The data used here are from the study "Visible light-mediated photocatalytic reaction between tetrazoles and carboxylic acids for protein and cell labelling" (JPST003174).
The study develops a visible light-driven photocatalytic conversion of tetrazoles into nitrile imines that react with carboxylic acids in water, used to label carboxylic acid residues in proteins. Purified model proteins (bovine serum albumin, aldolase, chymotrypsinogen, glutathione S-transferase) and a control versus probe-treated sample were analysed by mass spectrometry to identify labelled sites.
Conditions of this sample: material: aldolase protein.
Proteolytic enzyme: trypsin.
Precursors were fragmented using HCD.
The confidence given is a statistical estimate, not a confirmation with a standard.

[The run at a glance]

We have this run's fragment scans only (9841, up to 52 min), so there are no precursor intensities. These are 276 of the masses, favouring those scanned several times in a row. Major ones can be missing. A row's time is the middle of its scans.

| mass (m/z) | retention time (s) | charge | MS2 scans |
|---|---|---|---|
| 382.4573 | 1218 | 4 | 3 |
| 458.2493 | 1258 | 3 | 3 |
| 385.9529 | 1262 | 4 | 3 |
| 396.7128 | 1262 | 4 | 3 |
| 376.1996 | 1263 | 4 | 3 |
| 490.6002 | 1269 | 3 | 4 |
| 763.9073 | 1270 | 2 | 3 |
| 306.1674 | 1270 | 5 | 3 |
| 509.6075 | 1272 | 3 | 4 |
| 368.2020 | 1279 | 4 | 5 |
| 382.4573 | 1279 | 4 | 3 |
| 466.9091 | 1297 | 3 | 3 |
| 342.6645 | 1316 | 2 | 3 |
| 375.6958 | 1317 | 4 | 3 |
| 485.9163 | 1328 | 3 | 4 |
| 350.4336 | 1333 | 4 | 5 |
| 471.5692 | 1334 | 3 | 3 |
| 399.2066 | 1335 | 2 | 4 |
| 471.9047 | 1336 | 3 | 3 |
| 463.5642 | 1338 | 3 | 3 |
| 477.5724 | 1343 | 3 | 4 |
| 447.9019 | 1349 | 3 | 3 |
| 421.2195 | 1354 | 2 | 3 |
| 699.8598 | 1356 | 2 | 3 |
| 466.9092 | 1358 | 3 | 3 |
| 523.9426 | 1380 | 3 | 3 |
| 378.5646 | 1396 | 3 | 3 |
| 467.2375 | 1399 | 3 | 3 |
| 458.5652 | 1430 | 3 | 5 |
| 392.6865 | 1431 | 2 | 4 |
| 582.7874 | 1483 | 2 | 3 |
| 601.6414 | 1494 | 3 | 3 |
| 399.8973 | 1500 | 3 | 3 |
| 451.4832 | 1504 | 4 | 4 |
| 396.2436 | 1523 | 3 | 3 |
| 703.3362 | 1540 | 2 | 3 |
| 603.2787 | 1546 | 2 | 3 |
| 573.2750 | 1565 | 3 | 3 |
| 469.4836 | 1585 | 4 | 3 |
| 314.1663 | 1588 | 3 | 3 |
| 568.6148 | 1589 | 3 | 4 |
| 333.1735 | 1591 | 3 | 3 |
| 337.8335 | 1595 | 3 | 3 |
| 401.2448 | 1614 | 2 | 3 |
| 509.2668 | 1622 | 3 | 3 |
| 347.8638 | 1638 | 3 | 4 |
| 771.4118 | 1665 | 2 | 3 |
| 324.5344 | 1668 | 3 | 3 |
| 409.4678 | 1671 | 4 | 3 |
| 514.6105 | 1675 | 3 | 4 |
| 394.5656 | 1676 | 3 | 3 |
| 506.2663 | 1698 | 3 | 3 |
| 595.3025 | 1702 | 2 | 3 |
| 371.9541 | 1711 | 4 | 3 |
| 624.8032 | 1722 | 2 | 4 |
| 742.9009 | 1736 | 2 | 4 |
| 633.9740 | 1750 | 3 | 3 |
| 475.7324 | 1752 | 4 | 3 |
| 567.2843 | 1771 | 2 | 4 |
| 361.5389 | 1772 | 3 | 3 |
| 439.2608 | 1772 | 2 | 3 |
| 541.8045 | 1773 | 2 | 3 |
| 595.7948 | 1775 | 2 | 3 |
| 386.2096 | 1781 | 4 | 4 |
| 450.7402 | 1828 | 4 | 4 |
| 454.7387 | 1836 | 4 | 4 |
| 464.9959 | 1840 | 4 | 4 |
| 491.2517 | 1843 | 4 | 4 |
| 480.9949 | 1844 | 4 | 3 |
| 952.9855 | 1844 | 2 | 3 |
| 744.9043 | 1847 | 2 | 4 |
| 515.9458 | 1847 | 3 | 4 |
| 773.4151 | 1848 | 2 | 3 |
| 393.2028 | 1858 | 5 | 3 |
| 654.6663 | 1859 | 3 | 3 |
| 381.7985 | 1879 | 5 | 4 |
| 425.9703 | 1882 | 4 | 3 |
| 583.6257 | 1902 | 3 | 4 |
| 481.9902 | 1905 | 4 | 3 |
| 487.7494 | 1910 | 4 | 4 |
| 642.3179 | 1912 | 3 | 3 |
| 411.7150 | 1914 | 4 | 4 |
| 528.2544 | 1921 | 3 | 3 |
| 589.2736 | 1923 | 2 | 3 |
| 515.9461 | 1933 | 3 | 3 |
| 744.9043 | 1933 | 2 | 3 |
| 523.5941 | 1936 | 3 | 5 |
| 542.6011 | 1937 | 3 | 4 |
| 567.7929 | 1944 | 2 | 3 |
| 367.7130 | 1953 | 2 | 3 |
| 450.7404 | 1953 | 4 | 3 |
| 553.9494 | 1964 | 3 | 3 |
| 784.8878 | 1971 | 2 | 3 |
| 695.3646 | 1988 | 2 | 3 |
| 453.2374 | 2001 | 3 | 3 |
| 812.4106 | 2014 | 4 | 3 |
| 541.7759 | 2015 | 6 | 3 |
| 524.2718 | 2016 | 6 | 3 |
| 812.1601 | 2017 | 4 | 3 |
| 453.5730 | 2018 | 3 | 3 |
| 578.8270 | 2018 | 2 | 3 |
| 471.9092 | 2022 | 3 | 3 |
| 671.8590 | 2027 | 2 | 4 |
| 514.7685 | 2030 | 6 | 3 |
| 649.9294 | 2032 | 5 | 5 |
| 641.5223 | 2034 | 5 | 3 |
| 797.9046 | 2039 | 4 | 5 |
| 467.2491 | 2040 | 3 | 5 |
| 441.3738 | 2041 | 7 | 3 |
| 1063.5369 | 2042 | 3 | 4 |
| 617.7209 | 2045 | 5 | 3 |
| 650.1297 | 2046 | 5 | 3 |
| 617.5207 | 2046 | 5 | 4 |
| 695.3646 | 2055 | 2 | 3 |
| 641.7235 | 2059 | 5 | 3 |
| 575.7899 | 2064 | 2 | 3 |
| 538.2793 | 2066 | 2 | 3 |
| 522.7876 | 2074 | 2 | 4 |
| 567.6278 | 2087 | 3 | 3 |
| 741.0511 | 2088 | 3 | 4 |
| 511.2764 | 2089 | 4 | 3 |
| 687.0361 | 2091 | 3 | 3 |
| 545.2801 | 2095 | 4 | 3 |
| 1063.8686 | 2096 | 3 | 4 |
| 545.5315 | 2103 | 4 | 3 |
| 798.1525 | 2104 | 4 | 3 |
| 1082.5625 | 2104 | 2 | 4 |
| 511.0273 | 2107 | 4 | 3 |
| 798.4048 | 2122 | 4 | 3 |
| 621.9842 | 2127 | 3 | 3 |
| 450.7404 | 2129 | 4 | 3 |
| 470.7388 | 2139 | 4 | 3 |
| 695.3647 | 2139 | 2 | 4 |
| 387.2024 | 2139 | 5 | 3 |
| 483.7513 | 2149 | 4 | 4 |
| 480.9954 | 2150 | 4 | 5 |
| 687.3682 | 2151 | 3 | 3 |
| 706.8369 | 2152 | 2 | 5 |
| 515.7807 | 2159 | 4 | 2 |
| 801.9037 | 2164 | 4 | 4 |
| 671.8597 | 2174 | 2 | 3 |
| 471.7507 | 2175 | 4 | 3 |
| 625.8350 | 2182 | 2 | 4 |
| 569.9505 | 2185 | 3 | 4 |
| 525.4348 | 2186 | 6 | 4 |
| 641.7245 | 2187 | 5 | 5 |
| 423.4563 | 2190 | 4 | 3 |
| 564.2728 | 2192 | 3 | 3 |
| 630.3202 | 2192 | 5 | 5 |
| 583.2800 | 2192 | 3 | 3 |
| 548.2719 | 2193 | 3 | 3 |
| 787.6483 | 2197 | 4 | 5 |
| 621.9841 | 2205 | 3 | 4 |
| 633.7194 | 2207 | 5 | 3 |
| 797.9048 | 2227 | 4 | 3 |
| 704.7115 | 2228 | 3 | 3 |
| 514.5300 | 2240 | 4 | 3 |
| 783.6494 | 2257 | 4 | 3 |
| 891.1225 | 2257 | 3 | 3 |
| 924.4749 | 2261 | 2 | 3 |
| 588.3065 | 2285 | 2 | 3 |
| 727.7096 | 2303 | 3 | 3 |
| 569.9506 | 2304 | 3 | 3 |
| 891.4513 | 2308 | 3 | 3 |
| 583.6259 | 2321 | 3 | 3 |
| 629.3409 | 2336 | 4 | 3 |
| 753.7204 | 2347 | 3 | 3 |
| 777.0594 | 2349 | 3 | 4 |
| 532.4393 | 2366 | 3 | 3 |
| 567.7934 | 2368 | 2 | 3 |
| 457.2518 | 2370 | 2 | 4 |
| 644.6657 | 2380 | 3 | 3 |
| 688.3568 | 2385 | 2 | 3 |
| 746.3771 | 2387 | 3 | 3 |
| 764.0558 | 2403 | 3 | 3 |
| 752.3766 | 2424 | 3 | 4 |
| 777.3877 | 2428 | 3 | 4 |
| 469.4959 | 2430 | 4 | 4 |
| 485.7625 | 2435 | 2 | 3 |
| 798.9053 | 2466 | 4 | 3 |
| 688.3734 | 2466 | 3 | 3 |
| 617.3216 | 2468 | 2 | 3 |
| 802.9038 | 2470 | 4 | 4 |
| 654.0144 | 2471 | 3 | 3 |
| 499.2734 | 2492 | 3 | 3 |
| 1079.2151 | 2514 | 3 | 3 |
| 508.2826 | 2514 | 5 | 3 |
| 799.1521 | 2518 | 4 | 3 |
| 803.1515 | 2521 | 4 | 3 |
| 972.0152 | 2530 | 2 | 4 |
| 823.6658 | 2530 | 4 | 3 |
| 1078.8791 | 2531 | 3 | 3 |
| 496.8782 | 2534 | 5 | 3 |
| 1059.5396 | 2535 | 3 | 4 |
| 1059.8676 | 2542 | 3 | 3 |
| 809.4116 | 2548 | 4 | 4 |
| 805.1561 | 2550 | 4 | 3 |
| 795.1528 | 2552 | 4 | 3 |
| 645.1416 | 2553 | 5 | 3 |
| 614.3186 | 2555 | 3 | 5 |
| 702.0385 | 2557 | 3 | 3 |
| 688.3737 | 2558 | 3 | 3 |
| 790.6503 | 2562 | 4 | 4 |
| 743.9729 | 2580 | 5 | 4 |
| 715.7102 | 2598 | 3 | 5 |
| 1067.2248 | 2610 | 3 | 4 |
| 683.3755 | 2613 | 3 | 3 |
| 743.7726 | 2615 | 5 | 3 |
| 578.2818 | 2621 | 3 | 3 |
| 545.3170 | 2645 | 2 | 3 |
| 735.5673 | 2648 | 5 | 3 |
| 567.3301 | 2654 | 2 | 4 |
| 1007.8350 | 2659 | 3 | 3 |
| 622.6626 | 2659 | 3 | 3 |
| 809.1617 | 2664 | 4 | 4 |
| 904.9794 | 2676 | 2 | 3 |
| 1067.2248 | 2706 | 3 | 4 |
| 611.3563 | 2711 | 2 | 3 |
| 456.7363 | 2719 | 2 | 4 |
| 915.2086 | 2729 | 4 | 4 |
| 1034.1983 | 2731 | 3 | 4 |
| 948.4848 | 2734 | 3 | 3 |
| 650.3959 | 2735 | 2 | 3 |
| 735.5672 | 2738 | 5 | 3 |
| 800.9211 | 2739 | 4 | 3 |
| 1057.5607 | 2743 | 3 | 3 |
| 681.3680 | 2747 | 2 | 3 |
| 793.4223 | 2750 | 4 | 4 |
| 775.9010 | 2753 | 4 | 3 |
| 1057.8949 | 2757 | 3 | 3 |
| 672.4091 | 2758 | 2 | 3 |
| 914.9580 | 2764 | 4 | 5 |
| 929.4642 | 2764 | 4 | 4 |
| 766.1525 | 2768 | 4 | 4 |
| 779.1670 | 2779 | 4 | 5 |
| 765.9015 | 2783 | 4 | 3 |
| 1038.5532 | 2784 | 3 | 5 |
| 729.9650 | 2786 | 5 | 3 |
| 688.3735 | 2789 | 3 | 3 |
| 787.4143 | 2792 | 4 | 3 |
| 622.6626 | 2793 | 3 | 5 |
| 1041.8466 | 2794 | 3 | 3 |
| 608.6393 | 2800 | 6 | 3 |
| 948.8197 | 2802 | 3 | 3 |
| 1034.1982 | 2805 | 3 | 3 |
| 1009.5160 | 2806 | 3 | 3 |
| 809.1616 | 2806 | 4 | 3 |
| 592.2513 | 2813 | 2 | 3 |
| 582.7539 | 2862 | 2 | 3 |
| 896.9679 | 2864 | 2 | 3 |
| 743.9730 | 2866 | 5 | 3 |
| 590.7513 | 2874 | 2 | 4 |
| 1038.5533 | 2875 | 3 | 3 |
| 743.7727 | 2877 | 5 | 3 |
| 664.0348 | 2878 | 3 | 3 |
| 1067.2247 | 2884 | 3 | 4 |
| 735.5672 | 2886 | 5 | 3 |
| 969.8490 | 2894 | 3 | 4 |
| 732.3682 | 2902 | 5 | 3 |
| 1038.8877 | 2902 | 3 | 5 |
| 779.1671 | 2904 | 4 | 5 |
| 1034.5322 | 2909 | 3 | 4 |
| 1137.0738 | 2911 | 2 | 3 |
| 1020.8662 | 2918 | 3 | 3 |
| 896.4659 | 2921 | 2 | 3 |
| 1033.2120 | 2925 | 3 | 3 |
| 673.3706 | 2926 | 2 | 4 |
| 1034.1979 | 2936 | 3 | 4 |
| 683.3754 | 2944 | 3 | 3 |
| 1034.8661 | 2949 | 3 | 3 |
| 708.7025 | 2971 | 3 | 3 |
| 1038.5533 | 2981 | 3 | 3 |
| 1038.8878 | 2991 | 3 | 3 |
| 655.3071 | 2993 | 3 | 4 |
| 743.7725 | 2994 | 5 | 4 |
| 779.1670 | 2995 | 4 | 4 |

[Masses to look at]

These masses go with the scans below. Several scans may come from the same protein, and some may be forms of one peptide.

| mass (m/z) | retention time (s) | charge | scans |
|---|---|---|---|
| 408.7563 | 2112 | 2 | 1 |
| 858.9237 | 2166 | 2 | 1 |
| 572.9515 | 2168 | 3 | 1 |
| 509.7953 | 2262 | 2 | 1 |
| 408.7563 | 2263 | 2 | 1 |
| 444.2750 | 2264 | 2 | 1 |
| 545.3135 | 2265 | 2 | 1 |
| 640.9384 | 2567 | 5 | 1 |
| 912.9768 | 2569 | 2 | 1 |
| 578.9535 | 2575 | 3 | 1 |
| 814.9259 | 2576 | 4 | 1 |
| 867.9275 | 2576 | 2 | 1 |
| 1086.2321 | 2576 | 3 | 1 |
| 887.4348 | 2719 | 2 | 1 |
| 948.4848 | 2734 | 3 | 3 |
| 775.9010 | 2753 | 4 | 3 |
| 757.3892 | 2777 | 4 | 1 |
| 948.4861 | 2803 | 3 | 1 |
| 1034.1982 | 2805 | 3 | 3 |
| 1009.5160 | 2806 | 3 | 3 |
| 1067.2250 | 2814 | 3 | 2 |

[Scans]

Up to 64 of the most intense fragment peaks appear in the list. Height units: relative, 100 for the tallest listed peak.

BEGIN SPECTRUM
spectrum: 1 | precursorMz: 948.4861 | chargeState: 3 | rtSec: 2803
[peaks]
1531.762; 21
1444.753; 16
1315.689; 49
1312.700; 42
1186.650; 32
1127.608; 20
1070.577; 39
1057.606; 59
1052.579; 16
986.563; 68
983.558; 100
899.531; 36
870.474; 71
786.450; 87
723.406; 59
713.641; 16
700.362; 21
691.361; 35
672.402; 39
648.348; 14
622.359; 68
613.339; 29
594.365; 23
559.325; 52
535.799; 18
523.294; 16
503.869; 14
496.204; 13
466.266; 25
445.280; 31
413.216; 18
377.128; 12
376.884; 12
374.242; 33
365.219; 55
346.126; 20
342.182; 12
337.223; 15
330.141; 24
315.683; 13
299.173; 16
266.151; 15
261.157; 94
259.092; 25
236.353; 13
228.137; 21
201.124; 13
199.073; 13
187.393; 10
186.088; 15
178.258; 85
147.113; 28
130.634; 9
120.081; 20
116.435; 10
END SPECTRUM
Assigned peaks: 147.113 (y(1) +K), 261.157 (y(2) +N), 374.242 (y(3) +I), 445.280 (y(4) +A), 559.325 (y(5) +N), 672.402 (y(6) +L), 786.450 (y(7) +N), 899.531 (y(8) +I), 986.563 (y(9) +S), 1057.606 (y(10) +A), 1186.650 (y(11) +E), 1315.689 (y(12) +E), 1444.753 (y(13) +E), 1531.762 (y(14) +S), 266.151 (b(3) +PPA), 365.219 (b(4) +V), 466.266 (b(5) +T), 523.294 (b(6) +G), 622.359 (b(7) +V), 723.406 (b(8) +T), 870.474 (b(9) +F), 983.558 (b(10) +L), 1070.577 (b(11) +S), 1127.608 (b(12) +G), 1312.700 (b(14) +GQ), 1052.579 (b(11)-H2O), 337.223 (a(4)), 594.365 (a(7)), 186.088 (internal GQ), 201.124 (internal VT), 228.137 (internal IN), 259.092 (internal EE), 299.173 (internal LNA), 330.141 (internal SGGQ), 346.126 (internal SEE), 413.216 (internal NLNA), 120.081 (imm(F))
Leading candidate: PPAVTGVTFLSGGQSEEEASINLNAINK (prob. 0.99)
From: Fructose-bisphosphate aldolase A (ALDOA, P00883)

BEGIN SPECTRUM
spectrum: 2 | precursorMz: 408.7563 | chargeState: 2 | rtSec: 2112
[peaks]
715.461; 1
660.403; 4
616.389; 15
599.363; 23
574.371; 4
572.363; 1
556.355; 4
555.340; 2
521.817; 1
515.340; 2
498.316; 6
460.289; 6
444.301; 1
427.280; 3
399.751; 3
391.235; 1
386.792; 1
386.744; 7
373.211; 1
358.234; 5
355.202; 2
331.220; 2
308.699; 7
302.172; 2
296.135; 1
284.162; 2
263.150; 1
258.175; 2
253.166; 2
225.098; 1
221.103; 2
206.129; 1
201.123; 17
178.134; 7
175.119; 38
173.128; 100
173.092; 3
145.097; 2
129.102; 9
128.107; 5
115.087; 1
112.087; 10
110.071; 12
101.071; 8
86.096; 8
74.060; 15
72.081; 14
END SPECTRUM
Assigned peaks: 175.119 (y(1) +R), 331.220 (y(2) +R), 444.301 (y(3) +L), 515.340 (y(4) +A), 258.175 (y(4)++), 616.389 (y(5) +T), 308.699 (y(5)++), 715.461 (y(6) +V), 358.234 (y(6)++), 201.123 (b(2) +TV), 302.172 (b(3) +T), 373.211 (b(4) +A), 427.280 (y(3)-NH3), 498.316 (y(4)-NH3), 599.363 (y(5)-NH3), 284.162 (b(3)-H2O), 355.202 (b(4)-H2O), 74.060 (a(1)), 173.128 (a(2)), 399.751 (prec-H2O++), 145.097 (internal TA-CO), 173.092 (internal TA), 72.081 (imm(V)), 86.096 (imm(L/I)), 112.087 (imm(R-NH3))
Leading candidate: TVTALRR (prob. 0.99)
From: Fructose-bisphosphate aldolase A (ALDOA, P00883)

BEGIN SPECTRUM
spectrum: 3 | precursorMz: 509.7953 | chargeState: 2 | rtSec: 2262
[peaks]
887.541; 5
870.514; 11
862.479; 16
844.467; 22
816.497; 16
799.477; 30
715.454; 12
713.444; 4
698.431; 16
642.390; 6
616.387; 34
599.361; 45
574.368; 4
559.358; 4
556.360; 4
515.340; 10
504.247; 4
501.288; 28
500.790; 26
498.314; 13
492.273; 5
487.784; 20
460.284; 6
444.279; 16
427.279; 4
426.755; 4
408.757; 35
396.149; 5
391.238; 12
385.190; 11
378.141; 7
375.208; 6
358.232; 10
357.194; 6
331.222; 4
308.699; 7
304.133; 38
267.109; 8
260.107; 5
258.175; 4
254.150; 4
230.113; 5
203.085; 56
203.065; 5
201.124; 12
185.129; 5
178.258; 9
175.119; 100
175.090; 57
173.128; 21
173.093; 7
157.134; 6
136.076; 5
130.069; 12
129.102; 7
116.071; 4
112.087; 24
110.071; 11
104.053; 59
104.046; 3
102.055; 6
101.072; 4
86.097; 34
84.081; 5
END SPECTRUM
Against scan 2, the neutral mass is about 202.08 Da heavier. Recurring here: that scan's y(1), y(2), y(4), y(4)++, y(5), y(5)++, y(6) and y(6)++. Moved by the same mass: scan 2's b(3) to 504.247 (b(5) here).
Assigned peaks: 175.119 (y(1) +R), 331.222 (y(2) +R), 515.340 (y(4) +AL), 258.175 (y(4)++), 616.387 (y(5) +T), 308.699 (y(5)++), 715.454 (y(6) +V), 358.232 (y(6)++), 816.497 (y(7) +T), 408.757 (y(7)++), 887.541 (y(8) +A), 444.279 (y(8)++), 203.085 (b(2) +MA), 304.133 (b(3) +T), 504.247 (b(5) +VT), 844.467 (b(8) +ALR), 427.279 (y(3)-NH3), 498.314 (y(4)-NH3), 599.361 (y(5)-NH3), 698.431 (y(6)-NH3), 799.477 (y(7)-NH3), 870.514 (y(8)-NH3), 385.190 (b(4)-H2O), 175.090 (a(2)), 500.790 (prec-H2O++), 501.288 (prec-NH3++), 157.134 (internal AL-CO), 173.093 (internal AT), 173.128 (internal TV-CO), 185.129 (internal AL), 201.124 (internal TV), 86.097 (imm(L/I)), 104.053 (imm(M)), 112.087 (imm(R-NH3))
Leading candidate: MATVTALRR (prob. 0.99)
From: Fructose-bisphosphate aldolase A (ALDOA, P00883)

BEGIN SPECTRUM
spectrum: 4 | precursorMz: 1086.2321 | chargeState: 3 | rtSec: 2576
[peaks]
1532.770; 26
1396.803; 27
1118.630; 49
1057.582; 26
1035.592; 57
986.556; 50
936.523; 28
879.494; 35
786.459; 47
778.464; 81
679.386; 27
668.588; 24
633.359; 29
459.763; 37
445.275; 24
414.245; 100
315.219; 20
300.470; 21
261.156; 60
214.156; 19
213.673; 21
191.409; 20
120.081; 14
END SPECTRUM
Assigned peaks: 261.156 (y(2) +NK), 445.275 (y(4) +AI), 786.459 (y(7) +NLN), 986.556 (y(9) +SI), 1057.582 (y(10) +A), 414.245 (b(3) +[Carbamidomethyl]-RTV), 679.386 (b(6) +PPA), 778.464 (b(7) +V), 879.494 (b(8) +T), 936.523 (b(9) +G), 1035.592 (b(10) +V), 1396.803 (b(13) +TFL), 459.763 (b(9)-H2O++), 1118.630 (b(11)-H2O), 633.359 (b(12)-H2O++), 120.081 (imm(F))
Leading candidate: [Carbamidomethyl]-RTVPPAVTGVTFLSGGQSEEEASINLNAINK (prob. 0.40); else another sequence or form (prob. 0.60)
From: Fructose-bisphosphate aldolase A (ALDOA, P00883), if the peptide is right

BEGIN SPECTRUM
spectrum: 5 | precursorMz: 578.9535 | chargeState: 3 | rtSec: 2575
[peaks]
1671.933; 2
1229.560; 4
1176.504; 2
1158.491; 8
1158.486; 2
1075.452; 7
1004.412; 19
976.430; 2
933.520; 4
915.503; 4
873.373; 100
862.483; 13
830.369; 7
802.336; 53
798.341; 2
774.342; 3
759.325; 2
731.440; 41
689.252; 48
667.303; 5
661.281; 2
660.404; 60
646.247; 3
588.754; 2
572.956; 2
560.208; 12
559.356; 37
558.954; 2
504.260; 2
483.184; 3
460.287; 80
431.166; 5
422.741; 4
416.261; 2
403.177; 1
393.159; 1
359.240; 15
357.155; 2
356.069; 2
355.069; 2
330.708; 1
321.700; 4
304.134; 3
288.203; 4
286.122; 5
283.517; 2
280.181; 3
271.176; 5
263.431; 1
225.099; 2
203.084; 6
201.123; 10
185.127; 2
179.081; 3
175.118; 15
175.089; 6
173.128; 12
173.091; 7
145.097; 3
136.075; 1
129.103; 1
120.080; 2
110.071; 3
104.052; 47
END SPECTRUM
Assigned peaks: 175.118 (y(1) +R), 288.203 (y(2) +L), 359.240 (y(3) +A), 460.287 (y(4) +T), 559.356 (y(5) +V), 280.181 (y(5)++), 660.404 (y(6) +T), 330.708 (y(6)++), 731.440 (y(7) +A), 862.483 (y(8) +M), 933.520 (y(9) +A), 431.166 (b(3) +[Carbamyl]-YSH), 560.208 (b(4) +E), 689.252 (b(5) +E), 802.336 (b(6) +I), 873.373 (b(7) +A), 1004.412 (b(8) +M), 1075.452 (b(9) +A), 1176.504 (b(10) +T), 588.754 (b(10)++), 271.176 (y(2)-NH3), 321.700 (y(6)-H2O++), 422.741 (y(8)-H2O++), 915.503 (y(9)-H2O), 1158.491 (b(10)-H2O), 179.081 (a(1)), 403.177 (a(3)), 774.342 (a(6)), 572.956 (prec-H2O+++), 145.097 (internal AT-CO), 173.091 (internal AT), 173.128 (internal TV-CO), 175.089 (internal AM-CO), 185.127 (internal IA), 201.123 (internal TV), 203.084 (internal AM), 225.099 (internal SH), 286.122 (internal MAT-H2O), 304.134 (internal MAT), 483.184 (internal SHEE), 104.052 (imm(M)), 110.071 (imm(H)), 136.075 (imm(Y))
Leading candidate: [Carbamyl]-YSHEEIAMATVTALR (prob. 0.80); else another sequence or form (prob. 0.20)
From: Fructose-bisphosphate aldolase A (ALDOA, P00883), if the peptide is right

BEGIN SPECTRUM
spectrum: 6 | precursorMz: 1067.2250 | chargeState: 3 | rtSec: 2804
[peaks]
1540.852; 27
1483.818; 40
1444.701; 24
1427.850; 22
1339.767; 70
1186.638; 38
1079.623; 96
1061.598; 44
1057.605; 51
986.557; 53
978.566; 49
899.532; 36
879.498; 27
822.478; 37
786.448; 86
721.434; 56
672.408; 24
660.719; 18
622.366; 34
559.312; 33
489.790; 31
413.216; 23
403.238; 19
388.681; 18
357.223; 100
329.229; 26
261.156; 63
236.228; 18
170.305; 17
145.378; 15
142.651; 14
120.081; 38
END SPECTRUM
Compared with scan 1, the neutral mass is about 356.22 Da heavier. Shared peaks include scan 1's y(2), y(5), y(6), y(7), y(8), y(9), y(10) and y(11). Shifted by that mass: that scan's b(3) to 622.366 (b(6) here), b(4) to 721.434 (b(7) here), b(5) to 822.478 (b(8) here), b(6) to 879.498 (b(9) here), b(7) to 978.566 (b(10) here).
Assigned peaks: 261.156 (y(2) +NK), 559.312 (y(5) +NAI), 672.408 (y(6) +L), 786.448 (y(7) +N), 899.532 (y(8) +I), 986.557 (y(9) +S), 1057.605 (y(10) +A), 1186.638 (y(11) +E), 1444.701 (y(13) +EE), 357.223 (b(3) +RTV), 622.366 (b(6) +PPA), 721.434 (b(7) +V), 822.478 (b(8) +T), 879.498 (b(9) +G), 978.566 (b(10) +V), 489.790 (b(10)++), 1079.623 (b(11) +T), 1339.767 (b(13) +FL), 1483.818 (b(15) +SG), 1540.852 (b(16) +G), 403.238 (b(8)-NH3++), 1061.598 (b(11)-H2O), 329.229 (a(3)), 413.216 (internal NLNA), 120.081 (imm(F))
Leading candidate: RTVPPAVTGVTFLSGGQSEEEASINLNAINK (prob. 0.99)
From: Fructose-bisphosphate aldolase A (ALDOA, P00883)

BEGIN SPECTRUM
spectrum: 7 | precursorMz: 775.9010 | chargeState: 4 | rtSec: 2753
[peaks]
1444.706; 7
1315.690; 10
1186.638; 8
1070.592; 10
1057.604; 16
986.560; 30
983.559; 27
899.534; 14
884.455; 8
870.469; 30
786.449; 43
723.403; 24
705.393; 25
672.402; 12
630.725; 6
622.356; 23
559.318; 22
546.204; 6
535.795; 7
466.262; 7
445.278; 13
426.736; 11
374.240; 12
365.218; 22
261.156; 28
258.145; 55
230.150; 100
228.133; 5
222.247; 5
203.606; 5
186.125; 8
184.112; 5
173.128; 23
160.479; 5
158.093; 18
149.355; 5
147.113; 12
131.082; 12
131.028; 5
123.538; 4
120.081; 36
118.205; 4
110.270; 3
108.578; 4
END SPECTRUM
Relative to scan 6, the neutral mass is about 99.08 Da lighter. Shared peaks include scan 6's y(5), y(6), y(7), y(8), y(9), y(10), y(11) and y(13). Shifted by that mass: scan 6's b(3) to 258.145 (b(2) here), b(7) to 622.356 (b(6) here), b(8) to 723.403 (b(7) here).
Assigned peaks: 147.113 (y(1) +K), 261.156 (y(2) +N), 131.082 (y(2)++), 374.240 (y(3) +I), 445.278 (y(4) +A), 559.318 (y(5) +N), 672.402 (y(6) +L), 786.449 (y(7) +N), 899.534 (y(8) +I), 986.560 (y(9) +S), 1057.604 (y(10) +A), 1186.638 (y(11) +E), 1315.690 (y(12) +E), 1444.706 (y(13) +E), 258.145 (b(2) +[Carbamidomethyl]-TV), 622.356 (b(6)), 723.403 (b(7) +T), 705.393 (b(7)-H2O), 230.150 (a(2)), 228.133 (internal IN), 365.218 (internal VPPA), 120.081 (imm(F))
Leading candidate: [Carbamidomethyl]-TVPPAVTGVTFLSGGQSEEEASINLNAINK (prob. 0.55); else TVPPAVTGVTFLSGGQSE[Carbamidomethyl]EEASINLNAINK (prob. 0.10); else another sequence or form (prob. 0.35)
The peaks do not settle the modification site.
From: Fructose-bisphosphate aldolase A (ALDOA, P00883), if the peptide is right

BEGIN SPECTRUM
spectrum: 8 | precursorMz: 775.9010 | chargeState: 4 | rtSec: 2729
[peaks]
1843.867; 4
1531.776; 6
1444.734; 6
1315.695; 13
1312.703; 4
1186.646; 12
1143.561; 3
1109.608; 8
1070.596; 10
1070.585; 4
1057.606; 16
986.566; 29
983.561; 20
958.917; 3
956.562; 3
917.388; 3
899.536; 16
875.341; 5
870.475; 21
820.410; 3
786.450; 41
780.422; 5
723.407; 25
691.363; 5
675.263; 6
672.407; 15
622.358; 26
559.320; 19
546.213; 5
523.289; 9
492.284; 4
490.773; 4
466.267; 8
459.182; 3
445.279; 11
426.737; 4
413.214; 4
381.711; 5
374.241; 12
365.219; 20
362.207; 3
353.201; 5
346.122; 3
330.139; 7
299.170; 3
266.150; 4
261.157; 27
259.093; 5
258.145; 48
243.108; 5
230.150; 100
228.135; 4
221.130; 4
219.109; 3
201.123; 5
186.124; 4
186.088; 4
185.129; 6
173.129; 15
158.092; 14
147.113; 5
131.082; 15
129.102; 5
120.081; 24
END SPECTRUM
Compared with scan 6, the neutral mass is about 99.08 Da lighter. Shared peaks include that scan's y(2), y(5), y(6), y(7), y(8), y(9), y(10) and y(11). Moved by the same mass: scan 6's b(3) to 258.145 (b(2) here), b(6) to 523.289 (b(5) here), b(7) to 622.358 (b(6) here), b(8) to 723.407 (b(7) here), b(9) to 780.422 (b(8) here).
Assigned peaks: 147.113 (y(1) +K), 261.157 (y(2) +N), 131.082 (y(2)++), 374.241 (y(3) +I), 445.279 (y(4) +A), 559.320 (y(5) +N), 672.407 (y(6) +L), 786.450 (y(7) +N), 899.536 (y(8) +I), 986.566 (y(9) +S), 1057.606 (y(10) +A), 1186.646 (y(11) +E), 1315.695 (y(12) +E), 1444.734 (y(13) +E), 1531.776 (y(14) +S), 258.145 (b(2) +[Carbamidomethyl]-TV), 523.289 (b(5) +PPA), 622.358 (b(6) +V), 723.407 (b(7) +T), 780.422 (b(8) +G), 129.102 (y(1)-H2O), 1843.867 (y(18)-NH3), 1109.608 (b(11)-H2O), 230.150 (a(2)), 158.092 (internal GQ-CO), 173.129 (internal VT-CO), 185.129 (internal AI), 186.088 (internal GQ), 201.123 (internal VT), 228.135 (internal IN), 243.108 (internal GGQ), 259.093 (internal EE), 266.150 (internal PPA), 299.170 (internal LNA), 362.207 (internal TFL), 365.219 (internal VPPA), 413.214 (internal NLNA), 466.267 (internal PPAVT), 120.081 (imm(F))
Leading candidate: [Carbamidomethyl]-TVPPAVTGVTFLSGGQSEEEASINLNAINK (prob. 0.65); else another sequence or form (prob. 0.35)
From: Fructose-bisphosphate aldolase A (ALDOA, P00883), if the peptide is right

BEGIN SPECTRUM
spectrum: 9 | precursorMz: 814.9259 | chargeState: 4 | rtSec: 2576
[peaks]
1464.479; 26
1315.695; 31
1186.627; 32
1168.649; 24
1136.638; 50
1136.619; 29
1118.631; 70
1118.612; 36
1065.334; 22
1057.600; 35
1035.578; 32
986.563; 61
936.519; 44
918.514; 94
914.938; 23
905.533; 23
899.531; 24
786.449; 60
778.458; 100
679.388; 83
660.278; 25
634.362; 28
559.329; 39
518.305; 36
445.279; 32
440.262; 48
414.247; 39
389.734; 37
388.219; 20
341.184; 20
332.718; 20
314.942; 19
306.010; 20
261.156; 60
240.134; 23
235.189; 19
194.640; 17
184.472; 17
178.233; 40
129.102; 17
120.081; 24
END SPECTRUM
Relative to scan 6, this peptide measures about 57.02 Da heavier. Shared peaks include scan 6's y(2), y(7), y(8), y(9), y(10) and y(11). Shifted by that mass: that scan's b(3) to 414.247, b(6) to 679.388, b(7) to 778.458, b(9) to 936.519, b(10) to 1035.578.
Assigned peaks: 261.156 (y(2) +NK), 445.279 (y(4) +AI), 559.329 (y(5) +N), 786.449 (y(7) +NL), 899.531 (y(8) +I), 986.563 (y(9) +S), 1057.600 (y(10) +A), 1186.627 (y(11) +E), 1315.695 (y(12) +E), 414.247 (b(3) +[Carbamidomethyl]-RTV), 679.388 (b(6) +PPA), 778.458 (b(7) +V), 389.734 (b(7)++), 440.262 (b(8)++ +T), 936.519 (b(9) +G), 1035.578 (b(10) +V), 518.305 (b(10)++), 1136.638 (b(11) +T), 129.102 (y(1)-H2O), 1168.649 (y(11)-H2O), 918.514 (b(9)-H2O), 1118.631 (b(11)-H2O), 120.081 (imm(F))
Leading candidate: [Carbamidomethyl]-RTVPPAVTGVTFLSGGQSEEEASINLNAINK (prob. 0.70); else another sequence or form (prob. 0.30)
From: Fructose-bisphosphate aldolase A (ALDOA, P00883), if the peptide is right

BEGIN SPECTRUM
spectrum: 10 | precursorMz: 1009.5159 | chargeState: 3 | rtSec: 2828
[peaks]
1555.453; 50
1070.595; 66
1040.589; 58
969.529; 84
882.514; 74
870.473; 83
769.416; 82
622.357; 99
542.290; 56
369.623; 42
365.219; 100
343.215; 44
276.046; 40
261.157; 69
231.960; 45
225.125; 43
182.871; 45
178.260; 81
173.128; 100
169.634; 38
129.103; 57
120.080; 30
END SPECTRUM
Assigned peaks: 261.157 (y(2) +NK), 542.290 (y(5) +N[Ammonia-loss]AI), 769.416 (y(7) +NL), 882.514 (y(8) +I), 969.529 (y(9) +S), 1040.589 (y(10) +A), 1070.595 (b(11)), 129.103 (y(1)-H2O), 173.128 (a(2)), 365.219 (internal VPPA), 120.080 (imm(F))
Leading candidate: TVPPAVTGVTFLSGGQSEEEASINLN[Ammonia-loss]AINK (prob. 0.35); else another sequence or form (prob. 0.65)
From: Fructose-bisphosphate aldolase A (ALDOA, P00883), if the peptide is right

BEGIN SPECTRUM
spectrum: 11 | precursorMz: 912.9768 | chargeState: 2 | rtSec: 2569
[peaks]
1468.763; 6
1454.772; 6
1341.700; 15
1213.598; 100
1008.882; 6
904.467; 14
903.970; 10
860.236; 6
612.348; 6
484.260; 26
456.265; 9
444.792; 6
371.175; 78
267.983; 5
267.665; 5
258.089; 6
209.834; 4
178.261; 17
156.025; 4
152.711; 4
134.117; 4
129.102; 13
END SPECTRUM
Assigned peaks: 1213.598 (y(10)), 1341.700 (y(11) +K), 1454.772 (y(12) +L), 258.089 (b(2) +C[Carbamidomethyl]P), 371.175 (b(3) +L), 484.260 (b(4) +L), 612.348 (b(5) +K), 456.265 (a(4)), 903.970 (prec-H2O++), 904.467 (prec-NH3++)
Leading candidate: C[Carbamidomethyl]PLLKPW[Oxidation]ALTFSYGR (prob. 0.30); else C[Carbamidomethyl]PLLKP[Oxidation]WALTFSYGR (prob. 0.10); else another sequence or form (prob. 0.60)
The peaks do not settle the modification site.
From: Fructose-bisphosphate aldolase A (ALDOA, P00883), if the peptide is right

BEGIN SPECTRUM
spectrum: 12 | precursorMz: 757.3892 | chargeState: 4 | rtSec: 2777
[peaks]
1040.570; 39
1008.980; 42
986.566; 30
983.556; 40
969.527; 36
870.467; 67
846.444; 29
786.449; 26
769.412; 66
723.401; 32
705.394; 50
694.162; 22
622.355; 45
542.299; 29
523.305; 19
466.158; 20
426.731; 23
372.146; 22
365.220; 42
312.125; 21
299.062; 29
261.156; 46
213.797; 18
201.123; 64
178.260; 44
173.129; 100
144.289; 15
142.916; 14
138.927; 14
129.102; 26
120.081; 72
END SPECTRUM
Assigned peaks: no ion series assigned
Leading candidate: unknown

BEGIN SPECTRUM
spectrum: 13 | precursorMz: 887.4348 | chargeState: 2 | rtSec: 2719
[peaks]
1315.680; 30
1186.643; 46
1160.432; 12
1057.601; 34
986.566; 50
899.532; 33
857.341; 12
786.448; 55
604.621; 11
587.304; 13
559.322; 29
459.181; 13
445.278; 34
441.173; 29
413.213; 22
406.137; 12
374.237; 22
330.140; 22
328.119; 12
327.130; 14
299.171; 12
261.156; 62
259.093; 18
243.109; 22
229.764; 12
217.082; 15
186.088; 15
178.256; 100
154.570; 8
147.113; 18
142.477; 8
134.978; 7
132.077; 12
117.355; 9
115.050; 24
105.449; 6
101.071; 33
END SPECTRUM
Against scan 1, the neutral mass is about 1069.58 Da lighter. Recurring here: that scan's y(4), y(5), y(7), y(8), y(9), y(10), y(11) and y(12).
Assigned peaks: 147.113 (y(1) +K), 261.156 (y(2) +N), 374.237 (y(3) +I), 445.278 (y(4) +A), 559.322 (y(5) +N), 786.448 (y(7) +NL), 899.532 (y(8) +I), 986.566 (y(9) +S), 1057.601 (y(10) +A), 1186.643 (y(11) +E), 1315.680 (y(12) +E), 115.050 (b(2) +GG), 243.109 (b(3) +Q), 330.140 (b(4) +S), 459.181 (b(5) +E), 441.173 (b(5)-H2O), 186.088 (internal GQ), 217.082 (internal SE), 259.093 (internal EE), 299.171 (internal LNA), 413.213 (internal NLNA), 101.071 (imm(Q))
Leading candidate: GGQSEEEASINLNAINK (prob. 0.99)
From: Fructose-bisphosphate aldolase A (ALDOA, P00883)

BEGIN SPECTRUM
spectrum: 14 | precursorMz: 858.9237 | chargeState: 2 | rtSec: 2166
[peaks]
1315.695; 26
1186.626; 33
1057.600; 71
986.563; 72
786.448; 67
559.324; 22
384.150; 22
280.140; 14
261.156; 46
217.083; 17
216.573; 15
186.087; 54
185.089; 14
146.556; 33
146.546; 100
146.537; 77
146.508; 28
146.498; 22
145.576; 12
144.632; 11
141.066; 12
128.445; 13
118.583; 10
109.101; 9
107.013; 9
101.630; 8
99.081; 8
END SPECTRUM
Compared with scan 13, this peptide measures about 57.02 Da lighter. Recurring here: scan 13's y(2), y(5), y(7), y(9), y(10) and y(12). Moved by the same mass: that scan's b(3) to 186.087 (b(2) here).
Assigned peaks: 261.156 (y(2) +NK), 559.324 (y(5) +NAI), 786.448 (y(7) +NL), 986.563 (y(9) +SI), 1057.600 (y(10) +A), 1315.695 (y(12) +EE), 186.087 (b(2) +GQ), 384.150 (b(4)-H2O), 217.083 (internal SE)
Leading candidate: GQSEEEASINLNAINK (prob. 0.99)
From: Fructose-bisphosphate aldolase A (ALDOA, P00883)

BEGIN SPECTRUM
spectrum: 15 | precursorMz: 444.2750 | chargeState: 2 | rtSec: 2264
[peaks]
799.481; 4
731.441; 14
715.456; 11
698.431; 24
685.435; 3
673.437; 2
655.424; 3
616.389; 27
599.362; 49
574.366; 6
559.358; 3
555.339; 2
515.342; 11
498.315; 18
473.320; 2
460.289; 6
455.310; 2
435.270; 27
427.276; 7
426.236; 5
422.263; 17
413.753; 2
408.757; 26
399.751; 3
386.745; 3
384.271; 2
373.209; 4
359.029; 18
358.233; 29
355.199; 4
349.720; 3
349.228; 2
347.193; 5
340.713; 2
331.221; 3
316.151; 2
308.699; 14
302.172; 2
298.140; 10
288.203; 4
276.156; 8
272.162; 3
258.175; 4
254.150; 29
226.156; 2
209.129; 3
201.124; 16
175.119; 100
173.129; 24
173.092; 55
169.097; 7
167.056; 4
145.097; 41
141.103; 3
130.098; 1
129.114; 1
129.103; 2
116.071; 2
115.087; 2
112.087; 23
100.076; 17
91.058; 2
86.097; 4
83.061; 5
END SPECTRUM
Compared with scan 2, this peptide measures about 71.04 Da heavier. The peaks in common include scan 2's y(1), y(2), y(4), y(4)++, y(5), y(5)++, y(6) and y(6)++. Moved by the same mass: that scan's b(2) to 272.162 (b(3) here), b(3) to 373.209 (b(4) here).
Assigned peaks: 175.119 (y(1) +R), 331.221 (y(2) +R), 515.342 (y(4) +AL), 258.175 (y(4)++), 616.389 (y(5) +T), 308.699 (y(5)++), 715.456 (y(6) +V), 358.233 (y(6)++), 408.757 (y(7)++ +T), 173.092 (b(2) +AT), 272.162 (b(3) +V), 373.209 (b(4) +T), 427.276 (y(3)-NH3), 498.315 (y(4)-NH3), 599.362 (y(5)-NH3), 698.431 (y(6)-NH3), 349.228 (y(6)-H2O++), 349.720 (y(6)-NH3++), 799.481 (y(7)-NH3), 399.751 (y(7)-H2O++), 254.150 (b(3)-H2O), 355.199 (b(4)-H2O), 426.236 (b(5)-H2O), 145.097 (a(2)), 435.270 (prec-H2O++), 173.129 (internal TV-CO), 201.124 (internal TV), 302.172 (internal TVT), 86.097 (imm(L/I)), 112.087 (imm(R-NH3)), 129.114 (imm(R))
Leading candidate: ATVTALRR (prob. 0.99)
From: Fructose-bisphosphate aldolase A (ALDOA, P00883)

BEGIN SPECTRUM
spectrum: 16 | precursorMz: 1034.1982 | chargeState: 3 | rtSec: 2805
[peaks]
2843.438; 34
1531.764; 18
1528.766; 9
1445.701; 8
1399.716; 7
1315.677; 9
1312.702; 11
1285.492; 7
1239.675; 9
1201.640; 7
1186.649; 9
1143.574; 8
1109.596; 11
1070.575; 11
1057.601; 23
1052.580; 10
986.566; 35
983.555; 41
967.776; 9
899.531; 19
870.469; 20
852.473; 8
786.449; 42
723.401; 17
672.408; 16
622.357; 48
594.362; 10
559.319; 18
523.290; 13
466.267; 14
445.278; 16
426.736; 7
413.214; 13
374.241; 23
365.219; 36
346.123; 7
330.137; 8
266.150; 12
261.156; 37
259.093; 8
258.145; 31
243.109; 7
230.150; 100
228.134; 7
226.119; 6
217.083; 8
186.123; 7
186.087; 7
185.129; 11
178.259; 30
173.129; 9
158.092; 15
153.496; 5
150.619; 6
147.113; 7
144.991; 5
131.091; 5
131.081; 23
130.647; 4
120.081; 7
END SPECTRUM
Compared with scan 6, this peptide measures about 99.08 Da lighter. Shared peaks include scan 6's y(2), y(5), y(6), y(7), y(8), y(9), y(10) and y(11). Moved by the same mass: scan 6's b(3) to 258.145 (b(2) here), b(6) to 523.290 (b(5) here), b(7) to 622.357 (b(6) here), b(8) to 723.401 (b(7) here).
Assigned peaks: 147.113 (y(1) +K), 261.156 (y(2) +N), 131.081 (y(2)++), 374.241 (y(3) +I), 445.278 (y(4) +A), 559.319 (y(5) +N), 672.408 (y(6) +L), 786.449 (y(7) +N), 899.531 (y(8) +I), 986.566 (y(9) +S), 1057.601 (y(10) +A), 1186.649 (y(11) +E), 1315.677 (y(12) +E), 1531.764 (y(14) +SE), 2843.438 (y(28)), 258.145 (b(2) +[Carbamidomethyl]-TV), 523.290 (b(5) +PPA), 622.357 (b(6) +V), 723.401 (b(7) +T), 1109.596 (b(11)-H2O), 230.150 (a(2)), 594.362 (a(6)), 158.092 (internal GQ-CO), 185.129 (internal AI), 186.087 (internal GQ), 217.083 (internal SE), 228.134 (internal IN), 243.109 (internal GGQ), 259.093 (internal EE), 266.150 (internal PPA), 346.123 (internal SEE), 365.219 (internal VPPA), 413.214 (internal NLNA), 466.267 (internal PPAVT), 120.081 (imm(F))
Leading candidate: [Carbamidomethyl]-TVPPAVTGVTFLSGGQSEEEASINLNAINK (prob. 0.70); else another sequence or form (prob. 0.30)
From: Fructose-bisphosphate aldolase A (ALDOA, P00883), if the peptide is right

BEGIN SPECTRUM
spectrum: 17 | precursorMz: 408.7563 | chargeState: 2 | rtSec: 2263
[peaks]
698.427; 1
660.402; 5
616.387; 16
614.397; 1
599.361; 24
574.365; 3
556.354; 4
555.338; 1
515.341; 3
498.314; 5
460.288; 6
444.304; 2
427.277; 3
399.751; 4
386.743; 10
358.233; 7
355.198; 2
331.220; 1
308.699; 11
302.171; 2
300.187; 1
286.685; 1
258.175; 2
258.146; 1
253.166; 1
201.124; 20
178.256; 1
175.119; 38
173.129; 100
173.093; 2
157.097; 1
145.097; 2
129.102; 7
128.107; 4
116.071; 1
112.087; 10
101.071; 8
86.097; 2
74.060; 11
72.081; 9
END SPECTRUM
Same precursor as scan 2, but 3 min later. The peaks in common include that scan's y(1), y(2), y(3), y(4), y(4)++, y(5), y(5)++ and y(6)++.
Assigned peaks: 175.119 (y(1) +R), 331.220 (y(2) +R), 444.304 (y(3) +L), 515.341 (y(4) +A), 258.175 (y(4)++), 616.387 (y(5) +T), 308.699 (y(5)++), 358.233 (y(6)++ +V), 201.124 (b(2) +TV), 302.171 (b(3) +T), 427.277 (y(3)-NH3), 498.314 (y(4)-NH3), 599.361 (y(5)-NH3), 300.187 (y(5)-NH3++), 698.427 (y(6)-NH3), 355.198 (b(4)-H2O), 74.060 (a(1)), 173.129 (a(2)), 399.751 (prec-H2O++), 145.097 (internal TA-CO), 173.093 (internal TA), 72.081 (imm(V)), 86.097 (imm(L/I)), 112.087 (imm(R-NH3))
Leading candidate: TVTALRR (prob. 0.99)
From: Fructose-bisphosphate aldolase A (ALDOA, P00883)

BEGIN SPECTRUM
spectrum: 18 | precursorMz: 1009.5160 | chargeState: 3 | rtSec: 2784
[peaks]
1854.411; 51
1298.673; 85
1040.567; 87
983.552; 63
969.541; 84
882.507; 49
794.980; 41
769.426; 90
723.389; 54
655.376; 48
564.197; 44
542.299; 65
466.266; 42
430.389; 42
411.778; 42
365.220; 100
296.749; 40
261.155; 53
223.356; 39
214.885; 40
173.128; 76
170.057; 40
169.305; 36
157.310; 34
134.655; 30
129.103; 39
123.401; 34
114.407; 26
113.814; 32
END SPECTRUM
Assigned peaks: 261.155 (y(2) +NK), 542.299 (y(5) +N[Ammonia-loss]AI), 655.376 (y(6) +L), 769.426 (y(7) +N), 882.507 (y(8) +I), 969.541 (y(9) +S), 1040.567 (y(10) +A), 1298.673 (y(12) +EE), 466.266 (b(5)), 129.103 (y(1)-H2O), 173.128 (a(2)), 365.220 (internal VPPA)
Leading candidate: TVPPAVTGVTFLSGGQSEEEASINLN[Ammonia-loss]AINK (prob. 0.35); else another sequence or form (prob. 0.65)
From: Fructose-bisphosphate aldolase A (ALDOA, P00883), if the peptide is right

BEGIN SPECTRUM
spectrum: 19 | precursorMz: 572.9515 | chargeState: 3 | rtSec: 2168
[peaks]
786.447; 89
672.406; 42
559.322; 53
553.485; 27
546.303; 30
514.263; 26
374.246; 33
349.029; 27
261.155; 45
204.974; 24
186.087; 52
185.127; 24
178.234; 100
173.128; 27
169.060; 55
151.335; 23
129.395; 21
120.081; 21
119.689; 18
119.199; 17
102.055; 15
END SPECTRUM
The same neutral mass as scan 14, at another charge and at about the same time. The peaks in common include that scan's b(2), y(2), y(5) and y(7).
Assigned peaks: 261.155 (y(2) +NK), 374.246 (y(3) +I), 559.322 (y(5) +NA), 672.406 (y(6) +L), 786.447 (y(7) +N), 186.087 (b(2) +GQ), 169.060 (b(2)-NH3), 185.127 (internal AI), 102.055 (imm(E))
Leading candidate: GQSEEEASINLNAINK (prob. 0.90)
From: Fructose-bisphosphate aldolase A (ALDOA, P00883)

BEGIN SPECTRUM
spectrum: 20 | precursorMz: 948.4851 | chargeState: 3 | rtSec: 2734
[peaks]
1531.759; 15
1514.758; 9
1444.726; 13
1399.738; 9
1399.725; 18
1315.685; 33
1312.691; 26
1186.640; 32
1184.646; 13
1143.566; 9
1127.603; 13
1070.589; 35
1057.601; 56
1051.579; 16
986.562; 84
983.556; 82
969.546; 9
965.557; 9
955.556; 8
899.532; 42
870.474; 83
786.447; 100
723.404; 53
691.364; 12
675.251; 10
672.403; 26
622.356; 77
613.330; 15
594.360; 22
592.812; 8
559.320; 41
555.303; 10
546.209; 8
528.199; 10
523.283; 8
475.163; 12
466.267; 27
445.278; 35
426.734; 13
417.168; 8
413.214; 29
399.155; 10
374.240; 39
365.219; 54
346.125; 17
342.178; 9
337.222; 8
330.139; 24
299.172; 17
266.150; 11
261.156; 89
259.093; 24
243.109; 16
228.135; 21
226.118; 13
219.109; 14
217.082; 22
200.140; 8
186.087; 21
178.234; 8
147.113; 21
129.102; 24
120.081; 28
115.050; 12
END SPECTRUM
Same precursor as scan 1. Shared peaks include scan 1's y(7), y(8), y(9), y(10), y(11), y(12), y(13) and y(14).
Assigned peaks: 147.113 (y(1) +K), 261.156 (y(2) +N), 374.240 (y(3) +I), 445.278 (y(4) +A), 559.320 (y(5) +N), 672.403 (y(6) +L), 786.447 (y(7) +N), 899.532 (y(8) +I), 986.562 (y(9) +S), 1057.601 (y(10) +A), 1186.640 (y(11) +E), 1315.685 (y(12) +E), 1444.726 (y(13) +E), 1531.759 (y(14) +S), 266.150 (b(3) +PPA), 365.219 (b(4) +V), 466.267 (b(5) +T), 523.283 (b(6) +G), 622.356 (b(7) +V), 723.404 (b(8) +T), 870.474 (b(9) +F), 983.556 (b(10) +L), 1070.589 (b(11) +S), 1127.603 (b(12) +G), 1312.691 (b(14) +GQ), 1399.725 (b(15) +S), 129.102 (y(1)-H2O), 337.222 (a(4)), 594.360 (a(7)), 955.556 (a(10)), 115.050 (internal GG), 186.087 (internal GQ), 200.140 (internal IN-CO), 217.082 (internal SE), 228.135 (internal IN), 243.109 (internal GGQ), 259.093 (internal EE), 299.172 (internal LNA), 330.139 (internal SGGQ), 342.178 (internal NLN), 346.125 (internal SEE), 413.214 (internal NLNA), 120.081 (imm(F))
Leading candidate: PPAVTGVTFLSGGQSEEEASINLNAINK (prob. 0.99)
From: Fructose-bisphosphate aldolase A (ALDOA, P00883)

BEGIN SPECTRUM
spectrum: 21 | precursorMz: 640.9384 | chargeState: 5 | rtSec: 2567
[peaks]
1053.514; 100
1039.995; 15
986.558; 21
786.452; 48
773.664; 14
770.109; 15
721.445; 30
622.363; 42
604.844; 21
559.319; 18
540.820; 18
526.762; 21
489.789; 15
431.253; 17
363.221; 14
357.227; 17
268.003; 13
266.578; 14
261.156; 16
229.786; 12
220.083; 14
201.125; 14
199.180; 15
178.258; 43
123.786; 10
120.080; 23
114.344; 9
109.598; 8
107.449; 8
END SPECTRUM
Assigned peaks: 261.156 (y(2) +NK), 559.319 (y(5) +NAI), 786.452 (y(7) +NL), 986.558 (y(9) +SI), 357.227 (b(3) +RTV), 622.363 (b(6) +PPA), 721.445 (b(7) +V), 489.789 (b(10)++ +TGV), 431.253 (b(9)-H2O++), 604.844 (b(12)-H2O++), 201.125 (internal TV), 120.080 (imm(F))
Leading candidate: RTVPPAVTGVTFLSGGQSEEEASINLNAINK isolated at M+1 (prob. 0.90)
From: Fructose-bisphosphate aldolase A (ALDOA, P00883)

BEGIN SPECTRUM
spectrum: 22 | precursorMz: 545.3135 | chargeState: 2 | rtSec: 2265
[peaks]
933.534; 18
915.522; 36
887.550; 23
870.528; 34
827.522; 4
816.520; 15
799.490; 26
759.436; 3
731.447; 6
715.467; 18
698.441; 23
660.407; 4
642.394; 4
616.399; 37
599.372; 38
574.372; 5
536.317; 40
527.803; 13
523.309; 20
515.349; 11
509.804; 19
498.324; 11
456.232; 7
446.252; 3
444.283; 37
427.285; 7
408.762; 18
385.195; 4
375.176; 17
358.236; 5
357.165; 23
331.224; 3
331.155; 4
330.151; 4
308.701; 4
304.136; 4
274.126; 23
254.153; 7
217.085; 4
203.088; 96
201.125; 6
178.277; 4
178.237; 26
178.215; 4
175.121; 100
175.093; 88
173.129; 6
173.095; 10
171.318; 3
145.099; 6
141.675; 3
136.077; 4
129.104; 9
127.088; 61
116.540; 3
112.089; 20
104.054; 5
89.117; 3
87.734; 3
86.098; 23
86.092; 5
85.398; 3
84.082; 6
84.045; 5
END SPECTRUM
Compared with scan 3, this peptide measures about 71.04 Da heavier. The peaks in common include that scan's y(4), y(5), y(5)++, y(6), y(6)++, y(7)++, y(8) and y(8)++. Shifted by that mass: that scan's b(2) to 274.126 (b(3) here), b(3) to 375.176 (b(4) here), b(8) to 915.522 (b(9) here).
Assigned peaks: 175.121 (y(1) +R), 331.224 (y(2) +R), 515.349 (y(4) +AL), 616.399 (y(5) +T), 308.701 (y(5)++), 715.467 (y(6) +V), 358.236 (y(6)++), 816.520 (y(7) +T), 408.762 (y(7)++), 887.550 (y(8) +A), 444.283 (y(8)++), 509.804 (y(9)++ +M), 203.088 (b(2) +AM), 274.126 (b(3) +A), 375.176 (b(4) +T), 915.522 (b(9)), 427.285 (y(3)-NH3), 498.324 (y(4)-NH3), 599.372 (y(5)-NH3), 698.441 (y(6)-NH3), 799.490 (y(7)-NH3), 870.528 (y(8)-NH3), 357.165 (b(4)-H2O), 456.232 (b(5)-H2O), 175.093 (a(2)), 536.317 (prec-H2O++), 145.099 (internal AT-CO), 173.095 (internal AT), 173.129 (internal TV-CO), 201.125 (internal TV), 304.136 (internal MAT), 86.098 (imm(L/I)), 104.054 (imm(M)), 112.089 (imm(R-NH3))
Leading candidate: AMATVTALRR (prob. 0.99)
From: Fructose-bisphosphate aldolase A (ALDOA, P00883)

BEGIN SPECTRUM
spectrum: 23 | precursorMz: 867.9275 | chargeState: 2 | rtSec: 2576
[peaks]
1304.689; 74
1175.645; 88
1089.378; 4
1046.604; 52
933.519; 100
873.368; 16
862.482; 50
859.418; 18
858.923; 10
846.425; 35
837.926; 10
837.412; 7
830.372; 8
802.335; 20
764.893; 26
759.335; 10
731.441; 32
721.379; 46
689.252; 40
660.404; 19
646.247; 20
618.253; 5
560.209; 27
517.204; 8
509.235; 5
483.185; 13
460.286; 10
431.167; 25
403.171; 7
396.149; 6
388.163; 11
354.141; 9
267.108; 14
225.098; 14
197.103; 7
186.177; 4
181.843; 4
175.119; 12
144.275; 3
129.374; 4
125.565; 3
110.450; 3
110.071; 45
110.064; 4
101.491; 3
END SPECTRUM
Assigned peaks: 175.119 (y(1) +R), 460.286 (y(4) +TAL), 660.404 (y(6) +TV), 731.441 (y(7) +A), 862.482 (y(8) +M), 933.519 (y(9) +A), 1046.604 (y(10) +I), 1175.645 (y(11) +E), 1304.689 (y(12) +E), 721.379 (y(13)++ +H), 764.893 (y(14)++ +S), 431.167 (b(3) +[Carbamyl]-YSH), 560.209 (b(4) +E), 689.252 (b(5) +E), 802.335 (b(6) +I), 873.368 (b(7) +A), 403.171 (a(3)), 858.923 (prec-H2O++), 859.418 (prec-NH3++), 197.103 (internal SH-CO), 225.098 (internal SH), 267.108 (internal HE), 354.141 (internal SHE), 396.149 (internal HEE), 483.185 (internal SHEE), 509.235 (internal HEEI), 110.071 (imm(H))
Leading candidate: [Carbamyl]-YSHEEIAMATVTALR (prob. 0.85); else another sequence or form (prob. 0.15)
From: Fructose-bisphosphate aldolase A (ALDOA, P00883)

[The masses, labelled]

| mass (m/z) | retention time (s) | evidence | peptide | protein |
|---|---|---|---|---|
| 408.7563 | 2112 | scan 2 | TVTALRR | ALDOA |
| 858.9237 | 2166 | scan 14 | GQSEEEASINLNAINK | ALDOA |
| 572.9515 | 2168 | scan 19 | GQSEEEASINLNAINK | ALDOA |
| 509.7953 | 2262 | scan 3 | MATVTALRR | ALDOA |
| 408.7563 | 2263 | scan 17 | TVTALRR | ALDOA |
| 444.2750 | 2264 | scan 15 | ATVTALRR | ALDOA |
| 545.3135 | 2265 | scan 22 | AMATVTALRR | ALDOA |
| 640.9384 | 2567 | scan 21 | RTVPPAVTGVTFLSGGQSEEEASINLNAINK isolated at M+1 | ALDOA |
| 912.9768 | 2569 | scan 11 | C[Carbamidomethyl]PLLKPW[Oxidation]ALTFSYGR (only a guess) | ALDOA, if the peptide is right |
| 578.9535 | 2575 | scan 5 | [Carbamyl]-YSHEEIAMATVTALR (uncertain) | ALDOA, if the peptide is right |
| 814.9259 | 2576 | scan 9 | [Carbamidomethyl]-RTVPPAVTGVTFLSGGQSEEEASINLNAINK (uncertain) | ALDOA, if the peptide is right |
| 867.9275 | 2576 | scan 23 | [Carbamyl]-YSHEEIAMATVTALR | ALDOA |
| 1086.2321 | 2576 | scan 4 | [Carbamidomethyl]-RTVPPAVTGVTFLSGGQSEEEASINLNAINK (only a guess) | ALDOA, if the peptide is right |
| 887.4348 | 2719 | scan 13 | GGQSEEEASINLNAINK | ALDOA |
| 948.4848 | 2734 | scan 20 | PPAVTGVTFLSGGQSEEEASINLNAINK | ALDOA |
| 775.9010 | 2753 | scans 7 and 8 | [Carbamidomethyl]-TVPPAVTGVTFLSGGQSEEEASINLNAINK (uncertain) | ALDOA, if the peptide is right |
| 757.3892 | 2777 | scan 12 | unknown | - |
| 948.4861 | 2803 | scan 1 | PPAVTGVTFLSGGQSEEEASINLNAINK | ALDOA |
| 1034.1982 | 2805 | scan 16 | [Carbamidomethyl]-TVPPAVTGVTFLSGGQSEEEASINLNAINK (uncertain) | ALDOA, if the peptide is right |
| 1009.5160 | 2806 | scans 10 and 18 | TVPPAVTGVTFLSGGQSEEEASINLN[Ammonia-loss]AINK (only a guess) | ALDOA, if the peptide is right |
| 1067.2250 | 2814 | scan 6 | RTVPPAVTGVTFLSGGQSEEEASINLNAINK | ALDOA |

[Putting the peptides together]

- Scans 1, 2, 3, 6, 13, 14, 15, 17, 19, 20, 21, 22 and 23: 9 peptides of Fructose-bisphosphate aldolase A (ALDOA, P00883). These scans cover residues 244-289 of its 364 residues. Scans 4, 5, 7, 8, 9, 10, 11, 16 and 18 may belong here too.